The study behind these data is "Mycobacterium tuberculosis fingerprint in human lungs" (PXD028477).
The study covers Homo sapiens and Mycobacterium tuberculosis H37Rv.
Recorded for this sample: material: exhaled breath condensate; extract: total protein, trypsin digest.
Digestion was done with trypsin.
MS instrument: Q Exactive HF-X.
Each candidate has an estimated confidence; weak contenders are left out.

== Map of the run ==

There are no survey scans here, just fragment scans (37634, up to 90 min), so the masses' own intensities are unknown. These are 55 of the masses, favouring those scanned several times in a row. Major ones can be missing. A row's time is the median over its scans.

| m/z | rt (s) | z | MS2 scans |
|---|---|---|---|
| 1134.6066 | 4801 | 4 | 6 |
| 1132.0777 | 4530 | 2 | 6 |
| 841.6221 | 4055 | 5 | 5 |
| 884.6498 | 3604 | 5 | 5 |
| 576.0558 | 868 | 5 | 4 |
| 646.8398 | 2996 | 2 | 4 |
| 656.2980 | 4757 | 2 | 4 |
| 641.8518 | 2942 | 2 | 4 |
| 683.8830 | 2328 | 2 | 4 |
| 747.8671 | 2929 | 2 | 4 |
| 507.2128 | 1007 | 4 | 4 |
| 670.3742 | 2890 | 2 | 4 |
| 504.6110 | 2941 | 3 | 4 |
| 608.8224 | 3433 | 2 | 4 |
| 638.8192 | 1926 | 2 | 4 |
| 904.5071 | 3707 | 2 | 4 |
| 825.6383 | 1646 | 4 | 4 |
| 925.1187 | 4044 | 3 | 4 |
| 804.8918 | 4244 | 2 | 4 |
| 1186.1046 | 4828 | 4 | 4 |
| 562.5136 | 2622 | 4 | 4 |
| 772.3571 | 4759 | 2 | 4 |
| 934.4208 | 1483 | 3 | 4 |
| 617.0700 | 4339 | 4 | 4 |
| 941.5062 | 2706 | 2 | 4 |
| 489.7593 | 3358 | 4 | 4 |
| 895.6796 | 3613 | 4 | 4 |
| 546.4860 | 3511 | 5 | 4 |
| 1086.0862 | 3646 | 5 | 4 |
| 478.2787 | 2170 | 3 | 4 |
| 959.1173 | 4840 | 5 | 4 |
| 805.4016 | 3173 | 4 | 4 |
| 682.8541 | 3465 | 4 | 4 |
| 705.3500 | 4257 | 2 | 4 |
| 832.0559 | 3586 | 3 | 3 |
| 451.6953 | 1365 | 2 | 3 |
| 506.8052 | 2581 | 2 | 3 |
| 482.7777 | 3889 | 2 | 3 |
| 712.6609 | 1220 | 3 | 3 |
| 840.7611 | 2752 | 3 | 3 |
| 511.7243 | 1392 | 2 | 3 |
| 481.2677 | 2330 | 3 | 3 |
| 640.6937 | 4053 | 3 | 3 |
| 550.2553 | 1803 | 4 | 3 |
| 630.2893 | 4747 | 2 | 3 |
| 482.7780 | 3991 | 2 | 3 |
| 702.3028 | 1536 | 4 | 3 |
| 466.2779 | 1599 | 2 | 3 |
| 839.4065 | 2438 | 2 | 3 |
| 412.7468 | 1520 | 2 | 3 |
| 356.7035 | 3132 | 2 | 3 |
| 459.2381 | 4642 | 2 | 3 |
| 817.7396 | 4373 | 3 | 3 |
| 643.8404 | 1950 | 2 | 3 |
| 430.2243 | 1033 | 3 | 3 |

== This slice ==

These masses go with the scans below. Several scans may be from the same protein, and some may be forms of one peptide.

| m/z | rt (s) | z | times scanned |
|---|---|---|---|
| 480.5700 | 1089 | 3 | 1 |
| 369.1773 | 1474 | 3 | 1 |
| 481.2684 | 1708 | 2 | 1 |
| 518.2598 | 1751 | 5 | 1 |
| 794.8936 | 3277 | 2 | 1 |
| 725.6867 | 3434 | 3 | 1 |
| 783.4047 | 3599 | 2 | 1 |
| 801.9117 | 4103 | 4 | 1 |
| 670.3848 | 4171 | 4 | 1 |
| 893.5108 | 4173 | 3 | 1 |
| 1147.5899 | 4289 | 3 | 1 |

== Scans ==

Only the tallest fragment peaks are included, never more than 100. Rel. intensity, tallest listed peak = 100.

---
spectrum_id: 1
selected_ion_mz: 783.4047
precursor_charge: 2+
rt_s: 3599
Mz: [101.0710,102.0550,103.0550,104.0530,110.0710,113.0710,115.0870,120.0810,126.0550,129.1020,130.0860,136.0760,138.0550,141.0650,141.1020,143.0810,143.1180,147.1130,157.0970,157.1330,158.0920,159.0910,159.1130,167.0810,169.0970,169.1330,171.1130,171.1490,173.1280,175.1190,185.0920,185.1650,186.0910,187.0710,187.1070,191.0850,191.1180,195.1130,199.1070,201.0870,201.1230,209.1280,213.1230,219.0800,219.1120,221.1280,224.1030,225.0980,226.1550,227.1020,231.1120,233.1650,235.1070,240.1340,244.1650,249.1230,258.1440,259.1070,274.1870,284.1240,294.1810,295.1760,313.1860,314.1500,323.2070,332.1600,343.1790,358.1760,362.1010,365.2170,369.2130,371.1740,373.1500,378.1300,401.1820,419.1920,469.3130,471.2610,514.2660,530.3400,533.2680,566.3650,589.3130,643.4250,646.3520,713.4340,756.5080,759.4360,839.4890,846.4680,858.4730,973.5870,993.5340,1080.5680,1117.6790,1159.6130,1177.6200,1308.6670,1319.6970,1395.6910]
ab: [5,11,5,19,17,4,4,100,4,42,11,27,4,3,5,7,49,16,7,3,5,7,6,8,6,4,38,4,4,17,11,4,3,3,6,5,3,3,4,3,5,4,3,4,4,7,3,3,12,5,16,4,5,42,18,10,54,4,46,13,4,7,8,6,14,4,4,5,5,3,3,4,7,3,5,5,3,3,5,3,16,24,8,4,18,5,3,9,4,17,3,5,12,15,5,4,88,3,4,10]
Best match: AVSMPSFSILGSDVR (0.99)
Explained peaks: {"y1": 175.1190, "y2": 274.1870, "y5": 533.2680, "y6": 646.3520, "y7": 759.4360, "y8": 846.4680, "y9": 993.5340, "y10": 1080.5680, "y11": 1177.6200, "y11 2+": 589.3130, "y12": 1308.6670, "y13": 1395.6910, "b2": 171.1130, "b3": 258.1440, "y1-NH3": 158.0920, "y11-H2O": 1159.6130, "b3-H2O": 240.1340, "b4-H2O": 371.1740, "a2": 143.1180, "int PS-CO": 157.0970, "int VS-CO": 159.1130, "int PS-H2O": 167.0810, "int VS-H2O": 169.0970, "int SI-CO": 173.1280, "int PS": 185.0920, "int VS": 187.1070, "int SM-CO": 191.0850, "int SI": 201.1230, "int SM": 219.0800, "int SF": 235.1070, "int PSF-H2O": 314.1500, "int PSF": 332.1600, "int PSFS": 419.1920, "immonium M": 104.0530, "immonium F": 120.0810}

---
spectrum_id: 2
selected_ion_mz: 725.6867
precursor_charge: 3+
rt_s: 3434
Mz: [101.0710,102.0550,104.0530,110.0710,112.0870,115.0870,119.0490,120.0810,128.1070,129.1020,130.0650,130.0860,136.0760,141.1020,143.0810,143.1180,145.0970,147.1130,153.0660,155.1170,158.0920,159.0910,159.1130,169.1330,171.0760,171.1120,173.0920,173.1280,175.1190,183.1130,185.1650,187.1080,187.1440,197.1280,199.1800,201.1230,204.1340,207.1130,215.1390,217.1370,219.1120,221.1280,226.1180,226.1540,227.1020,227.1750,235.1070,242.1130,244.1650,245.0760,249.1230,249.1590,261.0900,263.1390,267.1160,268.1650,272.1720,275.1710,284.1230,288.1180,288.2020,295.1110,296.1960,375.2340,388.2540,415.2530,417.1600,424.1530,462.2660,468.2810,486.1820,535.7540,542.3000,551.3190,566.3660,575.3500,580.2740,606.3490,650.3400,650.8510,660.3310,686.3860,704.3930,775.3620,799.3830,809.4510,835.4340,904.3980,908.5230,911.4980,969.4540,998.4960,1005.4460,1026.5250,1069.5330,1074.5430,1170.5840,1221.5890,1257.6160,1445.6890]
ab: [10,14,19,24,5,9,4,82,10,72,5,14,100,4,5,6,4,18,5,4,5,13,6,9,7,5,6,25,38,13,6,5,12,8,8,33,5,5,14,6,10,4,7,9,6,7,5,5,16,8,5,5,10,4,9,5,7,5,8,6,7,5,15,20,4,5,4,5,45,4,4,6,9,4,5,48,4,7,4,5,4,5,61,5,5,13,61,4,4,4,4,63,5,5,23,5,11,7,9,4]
Best match: VTITADESTSTAYMELSSLR (0.99)
Explained peaks: {"y1": 175.1190, "y2": 288.2020, "y3": 375.2340, "y4": 462.2660, "y5": 575.3500, "y6": 704.3930, "y7": 835.4340, "y8": 998.4960, "y9": 1069.5330, "y10": 1170.5840, "y11": 1257.6160, "y13": 1445.6890, "b2": 201.1230, "b4": 415.2530, "y1-NH3": 158.0920, "y6-H2O": 686.3860, "b2-H2O": 183.1130, "b3-H2O": 296.1960, "b5-H2O": 468.2810, "b8-H2O": 799.3830, "a2": 173.1280, "int TA-CO": 145.0970, "int TA": 173.0920, "int TI-CO": 187.1440, "int TI-H2O": 197.1280, "int AY-CO": 207.1130, "int TI": 215.1390, "int AY": 235.1070, "int DE": 245.0760, "int ME": 261.0900, "int YM-CO": 267.1160, "int TAD": 288.1180, "int YM": 295.1110, "int TADE": 417.1600, "int YME": 424.1530, "immonium E": 102.0550, "immonium M": 104.0530, "immonium R-NH3": 112.0870, "immonium Y": 136.0760}

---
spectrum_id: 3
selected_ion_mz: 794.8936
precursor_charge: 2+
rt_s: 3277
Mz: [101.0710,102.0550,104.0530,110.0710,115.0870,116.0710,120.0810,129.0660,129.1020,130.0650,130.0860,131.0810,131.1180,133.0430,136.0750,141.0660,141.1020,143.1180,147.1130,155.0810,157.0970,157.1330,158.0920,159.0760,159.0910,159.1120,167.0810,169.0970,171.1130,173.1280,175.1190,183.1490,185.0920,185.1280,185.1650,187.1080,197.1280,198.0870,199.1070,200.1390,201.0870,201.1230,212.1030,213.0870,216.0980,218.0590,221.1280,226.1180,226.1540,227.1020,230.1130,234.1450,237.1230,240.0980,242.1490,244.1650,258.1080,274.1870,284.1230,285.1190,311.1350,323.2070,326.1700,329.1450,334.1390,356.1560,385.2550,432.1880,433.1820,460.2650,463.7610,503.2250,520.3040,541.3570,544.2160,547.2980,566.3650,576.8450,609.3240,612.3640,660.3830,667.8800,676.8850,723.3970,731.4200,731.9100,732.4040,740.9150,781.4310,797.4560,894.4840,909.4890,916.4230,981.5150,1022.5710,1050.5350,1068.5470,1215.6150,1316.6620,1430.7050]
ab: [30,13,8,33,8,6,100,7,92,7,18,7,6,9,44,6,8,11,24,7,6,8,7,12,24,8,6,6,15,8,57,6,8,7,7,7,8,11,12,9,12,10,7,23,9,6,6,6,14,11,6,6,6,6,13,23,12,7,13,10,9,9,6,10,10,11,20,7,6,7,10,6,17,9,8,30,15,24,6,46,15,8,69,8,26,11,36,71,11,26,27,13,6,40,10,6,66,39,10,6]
Best match: ASGGTFSSYAISWVR (0.99)
Explained peaks: {"y1": 175.1190, "y2": 274.1870, "y3": 460.2650, "y4": 547.2980, "y5": 660.3830, "y6": 731.4200, "y7": 894.4840, "y8": 981.5150, "y9": 1068.5470, "y10": 1215.6150, "y11": 1316.6620, "y13": 1430.7050, "b2": 159.0760, "b3": 216.0980, "y1-NH3": 158.0920, "y9-H2O": 1050.5350, "b2-H2O": 141.0660, "b3-H2O": 198.0870, "b5-H2O": 356.1560, "b6-H2O": 503.2250, "a2": 131.0810, "immonium F": 120.0810, "immonium Y": 136.0750, "immonium W": 159.0910}

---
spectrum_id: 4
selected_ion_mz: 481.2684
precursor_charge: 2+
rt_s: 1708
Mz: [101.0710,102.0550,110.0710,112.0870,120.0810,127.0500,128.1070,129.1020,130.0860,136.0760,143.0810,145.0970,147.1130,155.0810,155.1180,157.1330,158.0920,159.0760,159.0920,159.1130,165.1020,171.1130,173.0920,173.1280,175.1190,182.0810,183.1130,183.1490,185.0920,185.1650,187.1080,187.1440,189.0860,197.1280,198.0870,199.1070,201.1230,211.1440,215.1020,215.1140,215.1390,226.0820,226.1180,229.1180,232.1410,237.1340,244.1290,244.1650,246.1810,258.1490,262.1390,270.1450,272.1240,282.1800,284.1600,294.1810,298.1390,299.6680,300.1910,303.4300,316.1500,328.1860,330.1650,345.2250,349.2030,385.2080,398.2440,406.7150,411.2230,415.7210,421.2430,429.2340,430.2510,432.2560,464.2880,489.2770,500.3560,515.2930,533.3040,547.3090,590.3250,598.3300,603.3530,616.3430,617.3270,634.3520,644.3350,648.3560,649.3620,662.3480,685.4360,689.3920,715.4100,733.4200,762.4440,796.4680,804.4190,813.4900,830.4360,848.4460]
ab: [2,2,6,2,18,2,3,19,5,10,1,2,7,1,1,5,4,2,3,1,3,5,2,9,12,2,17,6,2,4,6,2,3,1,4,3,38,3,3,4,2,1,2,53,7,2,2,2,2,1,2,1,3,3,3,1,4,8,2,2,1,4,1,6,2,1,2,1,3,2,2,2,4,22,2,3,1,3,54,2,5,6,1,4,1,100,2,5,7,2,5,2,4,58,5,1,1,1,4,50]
Best match: LDVTTSIGR (0.99)
Explained peaks: {"y1": 175.1190, "y2": 232.1410, "y3": 345.2250, "y4": 432.2560, "y5": 533.3040, "y6": 634.3520, "y7": 733.4200, "y8": 848.4460, "b2": 229.1180, "b3": 328.1860, "b4": 429.2340, "y1-NH3": 158.0920, "y2-NH3": 215.1140, "y5-H2O": 515.2930, "y5-H2O 2+": 258.1490, "y6-H2O": 616.3430, "y6-NH3": 617.3270, "y7-H2O": 715.4100, "y8-H2O": 830.4360, "y8-H2O 2+": 415.7210, "b4-H2O": 411.2230, "a2": 201.1230, "a3": 300.1910, "int IG": 171.1130, "int DV-CO": 187.1080, "int TS": 189.0860, "int DV": 215.1020, "int DVT-H2O": 298.1390, "int DVT": 316.1500, "immonium R-NH3": 112.0870}

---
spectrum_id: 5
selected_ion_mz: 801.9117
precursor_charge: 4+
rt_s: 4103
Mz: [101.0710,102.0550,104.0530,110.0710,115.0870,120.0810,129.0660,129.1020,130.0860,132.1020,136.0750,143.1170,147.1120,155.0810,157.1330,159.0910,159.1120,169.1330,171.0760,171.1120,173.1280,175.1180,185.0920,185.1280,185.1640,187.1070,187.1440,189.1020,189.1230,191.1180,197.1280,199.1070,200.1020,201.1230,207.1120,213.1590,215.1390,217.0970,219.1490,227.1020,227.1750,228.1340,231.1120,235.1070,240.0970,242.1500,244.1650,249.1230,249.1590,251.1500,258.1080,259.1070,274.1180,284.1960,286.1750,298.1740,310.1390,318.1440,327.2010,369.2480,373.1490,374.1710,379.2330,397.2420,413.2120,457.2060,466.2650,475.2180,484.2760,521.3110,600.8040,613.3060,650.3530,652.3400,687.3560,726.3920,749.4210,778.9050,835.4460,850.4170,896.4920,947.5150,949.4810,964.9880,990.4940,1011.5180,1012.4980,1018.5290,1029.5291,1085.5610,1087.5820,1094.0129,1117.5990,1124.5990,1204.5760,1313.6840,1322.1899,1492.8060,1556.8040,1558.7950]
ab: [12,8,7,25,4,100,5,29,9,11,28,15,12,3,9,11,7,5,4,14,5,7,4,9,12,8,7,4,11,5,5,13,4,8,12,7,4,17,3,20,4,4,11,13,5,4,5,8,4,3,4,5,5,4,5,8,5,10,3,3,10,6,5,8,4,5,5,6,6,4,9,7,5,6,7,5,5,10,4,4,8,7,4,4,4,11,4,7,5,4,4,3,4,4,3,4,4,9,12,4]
Best match: FSTPEFTILNTFHIPSFTIDFVEM[Oxidation]KVK (0.90)
Explained peaks: {"y1": 147.1120, "y4": 521.3110, "y5": 650.3530, "y6": 749.4210, "y7": 896.4920, "y8": 1011.5180, "y9": 1124.5990, "y13": 1556.8040, "y13 2+": 778.9050, "y14 2+": 835.4460, "y22 2+": 1322.1899, "b2": 235.1070, "b17 2+": 990.4940, "y1-H2O": 129.1020, "y1-NH3": 130.0860, "y8-CH4SO": 947.5150, "y13-CH4SO": 1492.8060, "y22-NH3 2+": 1313.6840, "b2-H2O": 217.0970, "b3-H2O": 318.1440, "b9-H2O": 1018.5290, "a2": 207.1120, "int IPS": 298.1740, "int PEF": 374.1710, "int TPEF": 475.2180, "immonium E": 102.0550, "immonium M": 104.0530, "immonium H": 110.0710, "immonium F": 120.0810}

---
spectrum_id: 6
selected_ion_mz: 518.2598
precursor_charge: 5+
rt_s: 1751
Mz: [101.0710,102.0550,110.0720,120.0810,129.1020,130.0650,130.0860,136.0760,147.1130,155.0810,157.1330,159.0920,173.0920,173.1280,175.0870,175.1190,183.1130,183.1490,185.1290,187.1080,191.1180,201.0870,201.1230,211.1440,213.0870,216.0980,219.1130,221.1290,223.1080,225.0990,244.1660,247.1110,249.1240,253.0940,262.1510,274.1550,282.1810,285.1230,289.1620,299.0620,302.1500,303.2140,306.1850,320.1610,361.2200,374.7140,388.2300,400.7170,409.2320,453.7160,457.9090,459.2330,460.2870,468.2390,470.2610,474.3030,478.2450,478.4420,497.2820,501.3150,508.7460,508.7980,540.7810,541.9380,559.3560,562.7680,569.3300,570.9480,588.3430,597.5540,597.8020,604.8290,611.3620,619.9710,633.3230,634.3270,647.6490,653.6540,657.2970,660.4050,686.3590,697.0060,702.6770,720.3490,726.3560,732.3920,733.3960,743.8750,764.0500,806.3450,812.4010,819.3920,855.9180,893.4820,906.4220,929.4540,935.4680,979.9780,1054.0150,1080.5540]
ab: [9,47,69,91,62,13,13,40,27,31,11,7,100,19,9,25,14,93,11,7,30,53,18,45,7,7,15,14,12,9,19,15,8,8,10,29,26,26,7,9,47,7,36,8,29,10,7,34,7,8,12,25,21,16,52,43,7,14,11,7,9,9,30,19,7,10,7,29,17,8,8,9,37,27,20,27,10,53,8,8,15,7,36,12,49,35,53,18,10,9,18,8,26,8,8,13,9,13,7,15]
Best match: AEPLAFTFSHDYKGSTSHHLVSR (0.99)
Explained peaks: {"y1": 175.1190, "y2": 262.1510, "y3": 361.2200, "y4": 474.3030, "y5": 611.3620, "y5 2+": 306.1850, "y6 2+": 374.7140, "y10": 1080.5540, "y10 2+": 540.7810, "y11 2+": 604.8290, "y12 2+": 686.3590, "y12 3+": 457.9090, "y13 2+": 743.8750, "y14 2+": 812.4010, "y14 3+": 541.9380, "y15 2+": 855.9180, "y15 3+": 570.9480, "y16 2+": 929.4540, "y16 3+": 619.9710, "y17 2+": 979.9780, "y17 3+": 653.6540, "y18 3+": 702.6770, "y19 3+": 726.3560, "y20 3+": 764.0500, "y21 5+": 478.2450, "b2": 201.0870, "a2": 173.0920, "int LA-CO": 157.1330, "int PL-CO": 183.1490, "int LA": 185.1290, "int VS": 187.1080, "int AF-CO": 191.1180, "int PL": 211.1440, "int AF": 219.1130, "int FT-CO": 221.1290, "int SH": 225.0990, "int FT": 249.1240, "int HD": 253.0940, "int PLA": 282.1810, "int AFT-H2O": 302.1500, "int AFT": 320.1610, "immonium E": 102.0550, "immonium H": 110.0720, "immonium F": 120.0810, "immonium Y": 136.0760, "y21 5+ 13C": 478.4420}

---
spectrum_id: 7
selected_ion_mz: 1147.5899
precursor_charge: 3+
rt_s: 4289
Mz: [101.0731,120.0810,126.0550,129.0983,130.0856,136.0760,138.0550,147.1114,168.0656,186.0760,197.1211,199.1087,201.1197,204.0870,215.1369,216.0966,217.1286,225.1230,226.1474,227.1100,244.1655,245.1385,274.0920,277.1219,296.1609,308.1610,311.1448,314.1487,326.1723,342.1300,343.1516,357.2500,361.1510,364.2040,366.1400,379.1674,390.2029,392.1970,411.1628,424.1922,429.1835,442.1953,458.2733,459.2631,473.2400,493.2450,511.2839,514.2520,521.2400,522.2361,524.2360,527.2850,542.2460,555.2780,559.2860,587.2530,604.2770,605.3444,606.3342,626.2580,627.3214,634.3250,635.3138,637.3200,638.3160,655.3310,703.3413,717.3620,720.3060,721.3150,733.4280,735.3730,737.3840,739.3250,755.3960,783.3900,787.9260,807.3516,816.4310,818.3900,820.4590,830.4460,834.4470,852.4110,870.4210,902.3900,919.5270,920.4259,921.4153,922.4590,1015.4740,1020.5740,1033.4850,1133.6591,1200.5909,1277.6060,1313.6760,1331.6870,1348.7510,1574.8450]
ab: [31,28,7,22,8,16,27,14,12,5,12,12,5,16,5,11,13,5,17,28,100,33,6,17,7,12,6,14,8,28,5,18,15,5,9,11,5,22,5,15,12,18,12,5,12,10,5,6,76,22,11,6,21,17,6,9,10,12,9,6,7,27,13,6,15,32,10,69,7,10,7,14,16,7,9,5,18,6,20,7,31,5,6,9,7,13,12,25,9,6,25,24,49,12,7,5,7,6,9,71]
Best match: YSQPEDSLIPFFEITVPESQLTVSQFTLPK (0.90)
Explained peaks: {"y1": 147.1114, "y2": 244.1655, "y3": 357.2500, "y6": 733.4280, "y7": 820.4590, "y8": 919.5270, "y9": 1020.5740, "y10": 1133.6591, "y12": 1348.7510, "y14": 1574.8450, "y14 2+": 787.9260, "b9": 1033.4850, "b11": 1277.6060, "y1-NH3": 130.0856, "b3-H2O": 361.1510, "b5-H2O": 587.2530, "b8-H2O": 902.3900, "b9-H2O": 1015.4740, "int VPE-H2O": 308.1610, "int VPE": 326.1723, "int PED": 342.1300, "int FEI": 390.2029, "int PFF": 392.1970, "int SQPE": 442.1953, "int FTLP": 459.2631, "int PFFE": 521.2400, "int PEDSL": 542.2460, "int PESQL": 555.2780, "int PFFEI": 634.3250, "int PEDSLI": 655.3310, "int PFFEIT": 735.3730, "immonium F": 120.0810, "immonium Y": 136.0760}

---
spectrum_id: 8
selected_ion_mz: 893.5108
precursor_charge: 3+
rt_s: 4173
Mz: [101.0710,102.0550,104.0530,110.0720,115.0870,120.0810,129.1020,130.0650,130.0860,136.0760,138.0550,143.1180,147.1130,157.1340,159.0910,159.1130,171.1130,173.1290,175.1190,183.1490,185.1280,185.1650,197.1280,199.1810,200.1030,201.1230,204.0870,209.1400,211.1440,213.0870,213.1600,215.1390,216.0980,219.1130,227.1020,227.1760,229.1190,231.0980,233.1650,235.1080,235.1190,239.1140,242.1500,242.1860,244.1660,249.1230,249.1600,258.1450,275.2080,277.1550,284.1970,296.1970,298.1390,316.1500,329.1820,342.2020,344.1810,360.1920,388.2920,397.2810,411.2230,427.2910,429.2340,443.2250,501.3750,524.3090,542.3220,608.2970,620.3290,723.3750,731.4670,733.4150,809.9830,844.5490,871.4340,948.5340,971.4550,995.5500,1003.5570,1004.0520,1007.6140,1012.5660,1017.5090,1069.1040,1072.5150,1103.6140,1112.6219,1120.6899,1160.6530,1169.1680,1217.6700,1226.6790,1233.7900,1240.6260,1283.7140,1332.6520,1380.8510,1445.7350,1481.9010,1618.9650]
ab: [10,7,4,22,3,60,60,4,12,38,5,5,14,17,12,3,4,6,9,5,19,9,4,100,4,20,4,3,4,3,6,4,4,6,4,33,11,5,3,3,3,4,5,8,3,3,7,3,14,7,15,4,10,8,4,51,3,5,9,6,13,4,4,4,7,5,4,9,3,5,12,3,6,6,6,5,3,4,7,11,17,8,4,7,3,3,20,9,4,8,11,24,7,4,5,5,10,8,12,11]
Best match: LIDLSIQNYHTFLIYITELLKK (0.99)
Explained peaks: {"y1": 147.1130, "y2": 275.2080, "y3": 388.2920, "y4": 501.3750, "y6": 731.4670, "y7": 844.5490, "y8": 1007.6140, "y9": 1120.6899, "y10": 1233.7900, "y11": 1380.8510, "y12": 1481.9010, "y13": 1618.9650, "y13 2+": 809.9830, "y15 2+": 948.5340, "y16 2+": 1012.5660, "y17 2+": 1069.1040, "y18 2+": 1112.6219, "y19 2+": 1169.1680, "y20 2+": 1226.6790, "b2": 227.1760, "b3": 342.2020, "b5": 542.3220, "b12": 1445.7350, "b12 2+": 723.3750, "y1-H2O": 129.1020, "y1-NH3": 130.0860, "y16-H2O 2+": 1003.5570, "y16-NH3 2+": 1004.0520, "y18-H2O 2+": 1103.6140, "y19-NH3 2+": 1160.6530, "y20-H2O 2+": 1217.6700, "b5-H2O": 524.3090, "a2": 199.1810, "int LS-CO": 173.1290, "int IT-H2O": 197.1280, "int LS": 201.1230, "int TE-H2O": 213.0870, "int IT": 215.1390, "int ID": 229.1190, "int TE": 231.0980, "int HT": 239.1140, "int IQ": 242.1500, "int LK": 242.1860, "int TF": 249.1230, "int IY-CO": 249.1600, "int IY": 277.1550, "int DLS-H2O": 298.1390, "int DLS": 316.1500, "int SIQ": 329.1820, "int ITE": 344.1810, "int IDLS": 429.2340, "int SIQN": 443.2250, "immonium Q": 101.0710, "immonium E": 102.0550, "immonium H": 110.0720, "immonium F": 120.0810, "immonium Y": 136.0760}

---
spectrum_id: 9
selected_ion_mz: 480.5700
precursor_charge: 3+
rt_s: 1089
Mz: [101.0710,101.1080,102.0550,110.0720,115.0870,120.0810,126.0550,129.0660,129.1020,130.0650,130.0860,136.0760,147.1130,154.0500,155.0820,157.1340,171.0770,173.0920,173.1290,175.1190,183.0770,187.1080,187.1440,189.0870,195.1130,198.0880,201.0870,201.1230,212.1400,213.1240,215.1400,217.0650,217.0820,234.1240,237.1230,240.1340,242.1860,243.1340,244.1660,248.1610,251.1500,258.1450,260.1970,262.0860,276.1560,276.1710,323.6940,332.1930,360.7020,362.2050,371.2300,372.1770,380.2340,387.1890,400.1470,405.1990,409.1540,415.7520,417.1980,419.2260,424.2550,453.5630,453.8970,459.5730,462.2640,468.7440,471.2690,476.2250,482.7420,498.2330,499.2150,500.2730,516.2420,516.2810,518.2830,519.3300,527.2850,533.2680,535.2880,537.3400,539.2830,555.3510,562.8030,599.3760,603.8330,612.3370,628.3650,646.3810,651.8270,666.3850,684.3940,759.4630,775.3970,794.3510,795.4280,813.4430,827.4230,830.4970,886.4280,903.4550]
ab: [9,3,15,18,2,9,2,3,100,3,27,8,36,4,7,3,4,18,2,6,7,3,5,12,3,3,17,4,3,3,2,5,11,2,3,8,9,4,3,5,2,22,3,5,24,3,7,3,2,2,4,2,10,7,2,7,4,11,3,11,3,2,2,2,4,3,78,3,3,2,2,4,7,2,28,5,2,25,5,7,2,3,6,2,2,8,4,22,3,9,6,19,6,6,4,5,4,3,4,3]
Best match: M[Oxidation]NFKQELNGNTK (0.99)
Explained peaks: {"y1": 147.1130, "y2": 248.1610, "y3": 362.2050, "y4": 419.2260, "y5": 533.2680, "y7": 775.3970, "y8": 903.4550, "y9 2+": 516.2810, "b2": 262.0860, "b3": 409.1540, "b6": 794.3510, "y1-H2O": 129.1020, "y1-NH3": 130.0860, "y3-NH3 2+": 173.0920, "y5-NH3": 516.2420, "y8-NH3": 886.4280, "b2-CH4SO": 198.0880, "immonium Q": 101.0710, "immonium K": 101.1080, "immonium E": 102.0550, "immonium F": 120.0810}

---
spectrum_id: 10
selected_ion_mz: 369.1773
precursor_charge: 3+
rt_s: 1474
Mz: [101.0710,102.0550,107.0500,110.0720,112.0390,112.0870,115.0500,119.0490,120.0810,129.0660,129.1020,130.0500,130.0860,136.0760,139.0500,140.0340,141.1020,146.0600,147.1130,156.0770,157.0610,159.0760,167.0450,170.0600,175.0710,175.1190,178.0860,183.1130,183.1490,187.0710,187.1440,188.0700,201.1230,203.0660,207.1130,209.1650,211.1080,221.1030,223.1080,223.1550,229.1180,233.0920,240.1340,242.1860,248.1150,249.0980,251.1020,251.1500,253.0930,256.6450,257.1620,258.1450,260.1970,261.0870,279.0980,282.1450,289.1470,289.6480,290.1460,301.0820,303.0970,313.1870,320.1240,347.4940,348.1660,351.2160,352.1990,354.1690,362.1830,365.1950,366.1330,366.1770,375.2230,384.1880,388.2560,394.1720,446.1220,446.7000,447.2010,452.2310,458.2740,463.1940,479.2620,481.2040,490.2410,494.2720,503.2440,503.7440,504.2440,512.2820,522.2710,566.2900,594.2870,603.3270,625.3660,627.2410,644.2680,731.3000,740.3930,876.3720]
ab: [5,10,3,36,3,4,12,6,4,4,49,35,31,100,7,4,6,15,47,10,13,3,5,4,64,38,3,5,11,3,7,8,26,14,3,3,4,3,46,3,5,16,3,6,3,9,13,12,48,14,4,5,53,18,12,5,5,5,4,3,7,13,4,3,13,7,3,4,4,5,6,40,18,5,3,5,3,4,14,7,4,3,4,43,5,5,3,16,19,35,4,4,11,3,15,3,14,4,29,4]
Best match: DSYDLHDLK (0.99)
Explained peaks: {"y1": 147.1130, "y2": 260.1970, "y3": 375.2230, "y4": 512.2820, "y4 2+": 256.6450, "y5": 625.3660, "y5 2+": 313.1870, "y6": 740.3930, "y7 2+": 452.2310, "b2": 203.0660, "b3": 366.1330, "b6": 731.3000, "y1-H2O": 129.1020, "y1-NH3": 130.0860, "y2-H2O": 242.1860, "y4-H2O": 494.2720, "y6-NH3 2+": 362.1830, "a2": 175.0710, "int DLH": 366.1770, "int LHDL": 479.2620, "int DLHD": 481.2040, "immonium H": 110.0720, "immonium Y": 136.0760}

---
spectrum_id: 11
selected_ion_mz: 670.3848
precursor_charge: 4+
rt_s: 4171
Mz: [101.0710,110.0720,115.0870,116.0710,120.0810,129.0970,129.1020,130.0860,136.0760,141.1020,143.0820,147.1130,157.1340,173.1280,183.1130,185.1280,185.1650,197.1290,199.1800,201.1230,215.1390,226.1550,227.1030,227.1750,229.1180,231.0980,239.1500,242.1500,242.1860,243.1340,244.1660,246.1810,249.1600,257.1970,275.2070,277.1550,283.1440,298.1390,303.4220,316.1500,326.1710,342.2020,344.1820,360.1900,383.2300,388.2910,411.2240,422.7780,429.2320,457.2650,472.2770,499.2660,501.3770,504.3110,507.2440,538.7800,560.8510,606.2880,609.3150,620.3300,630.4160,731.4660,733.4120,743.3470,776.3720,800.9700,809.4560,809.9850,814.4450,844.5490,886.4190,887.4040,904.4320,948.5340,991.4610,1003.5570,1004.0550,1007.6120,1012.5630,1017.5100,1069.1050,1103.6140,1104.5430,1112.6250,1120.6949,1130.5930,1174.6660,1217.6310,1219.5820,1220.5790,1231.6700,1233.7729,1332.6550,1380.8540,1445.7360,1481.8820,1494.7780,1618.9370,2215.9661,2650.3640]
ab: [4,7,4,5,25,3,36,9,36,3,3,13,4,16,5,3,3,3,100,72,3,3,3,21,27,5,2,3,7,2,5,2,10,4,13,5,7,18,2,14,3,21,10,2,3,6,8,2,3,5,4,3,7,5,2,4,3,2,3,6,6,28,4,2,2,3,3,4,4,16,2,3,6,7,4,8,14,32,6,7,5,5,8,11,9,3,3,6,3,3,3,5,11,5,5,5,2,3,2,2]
The same neutral mass as scan 8, in a different charge state and at about the same time. Recurring here: scan 8's y9, y10, y11, y13 2+, y15 2+, y16 2+, y17 2+ and y18 2+.
Best match: LIDLSIQNYHTFLIYITELLKK (0.99)
Explained peaks: {"y1": 147.1130, "y2": 275.2070, "y3": 388.2910, "y4": 501.3770, "y5": 630.4160, "y6": 731.4660, "y7": 844.5490, "y7 2+": 422.7780, "y8": 1007.6120, "y8 2+": 504.3110, "y9": 1120.6949, "y9 2+": 560.8510, "y10": 1233.7729, "y11": 1380.8540, "y13 2+": 809.9850, "y15 2+": 948.5340, "y16 2+": 1012.5630, "y17 2+": 1069.1050, "y18 2+": 1112.6250, "b2": 227.1750, "b3": 342.2020, "b12": 1445.7360, "y1-H2O": 129.1020, "y1-NH3": 130.0860, "y2-H2O": 257.1970, "y13-H2O 2+": 800.9700, "y16-H2O 2+": 1003.5570, "y16-NH3 2+": 1004.0550, "y18-H2O 2+": 1103.6140, "a2": 199.1800, "int LS-CO": 173.1280, "int LS-H2O": 183.1130, "int IT-H2O": 197.1290, "int LS": 201.1230, "int IT": 215.1390, "int ID": 229.1180, "int TE": 231.0980, "int IQ": 242.1500, "int LK": 242.1860, "int EL": 243.1340, "int IY-CO": 249.1600, "int IY": 277.1550, "int DLS-H2O": 298.1390, "int DLS": 316.1500, "int ITE-H2O": 326.1710, "int ITE": 344.1820, "int IDLS": 429.2320, "int ITEL": 457.2650, "int HTFL": 499.2660, "int YITE": 507.2440, "immonium Q": 101.0710, "immonium H": 110.0720, "immonium F": 120.0810, "immonium Y": 136.0760}

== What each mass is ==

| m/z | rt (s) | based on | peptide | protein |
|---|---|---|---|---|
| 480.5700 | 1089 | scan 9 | M[Oxidation]NFKQELNGNTK | APOB |
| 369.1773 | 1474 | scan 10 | DSYDLHDLK | APOB |
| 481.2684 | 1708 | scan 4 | LDVTTSIGR | APOB |
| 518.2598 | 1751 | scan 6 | AEPLAFTFSHDYKGSTSHHLVSR | APOB |
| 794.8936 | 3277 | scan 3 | ASGGTFSSYAISWVR | IGHV1-69D (or a close relative) |
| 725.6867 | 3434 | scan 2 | VTITADESTSTAYMELSSLR | IGHV1-69D |
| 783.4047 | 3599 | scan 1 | AVSMPSFSILGSDVR | APOB |
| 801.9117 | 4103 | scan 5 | FSTPEFTILNTFHIPSFTIDFVEM[Oxidation]KVK | APOB |
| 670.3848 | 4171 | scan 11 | LIDLSIQNYHTFLIYITELLKK | APOB |
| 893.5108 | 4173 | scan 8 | LIDLSIQNYHTFLIYITELLKK | APOB |
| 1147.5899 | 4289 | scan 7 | YSQPEDSLIPFFEITVPESQLTVSQFTLPK | APOB |

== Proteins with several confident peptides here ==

- Scans 1, 4, 5, 6, 7, 8, 9, 10 and 11: 8 peptides of Apolipoprotein B-100 (APOB, P04114). These scans cover residues 1935-1957, 2187-2195, 2645-2671, 3277-3291, 3438-3449, 3690-3698, 3800-3829 and 4520-4541 of its 4563 residues.
- Scans 2 and 3: 2 peptides of Immunoglobulin heavy variable 1-69D (IGHV1-69D, A0A0B4J2H0). These scans cover residues 43-57 and 87-106 of its 117 residues. 1 of the peptides could also come from a close relative.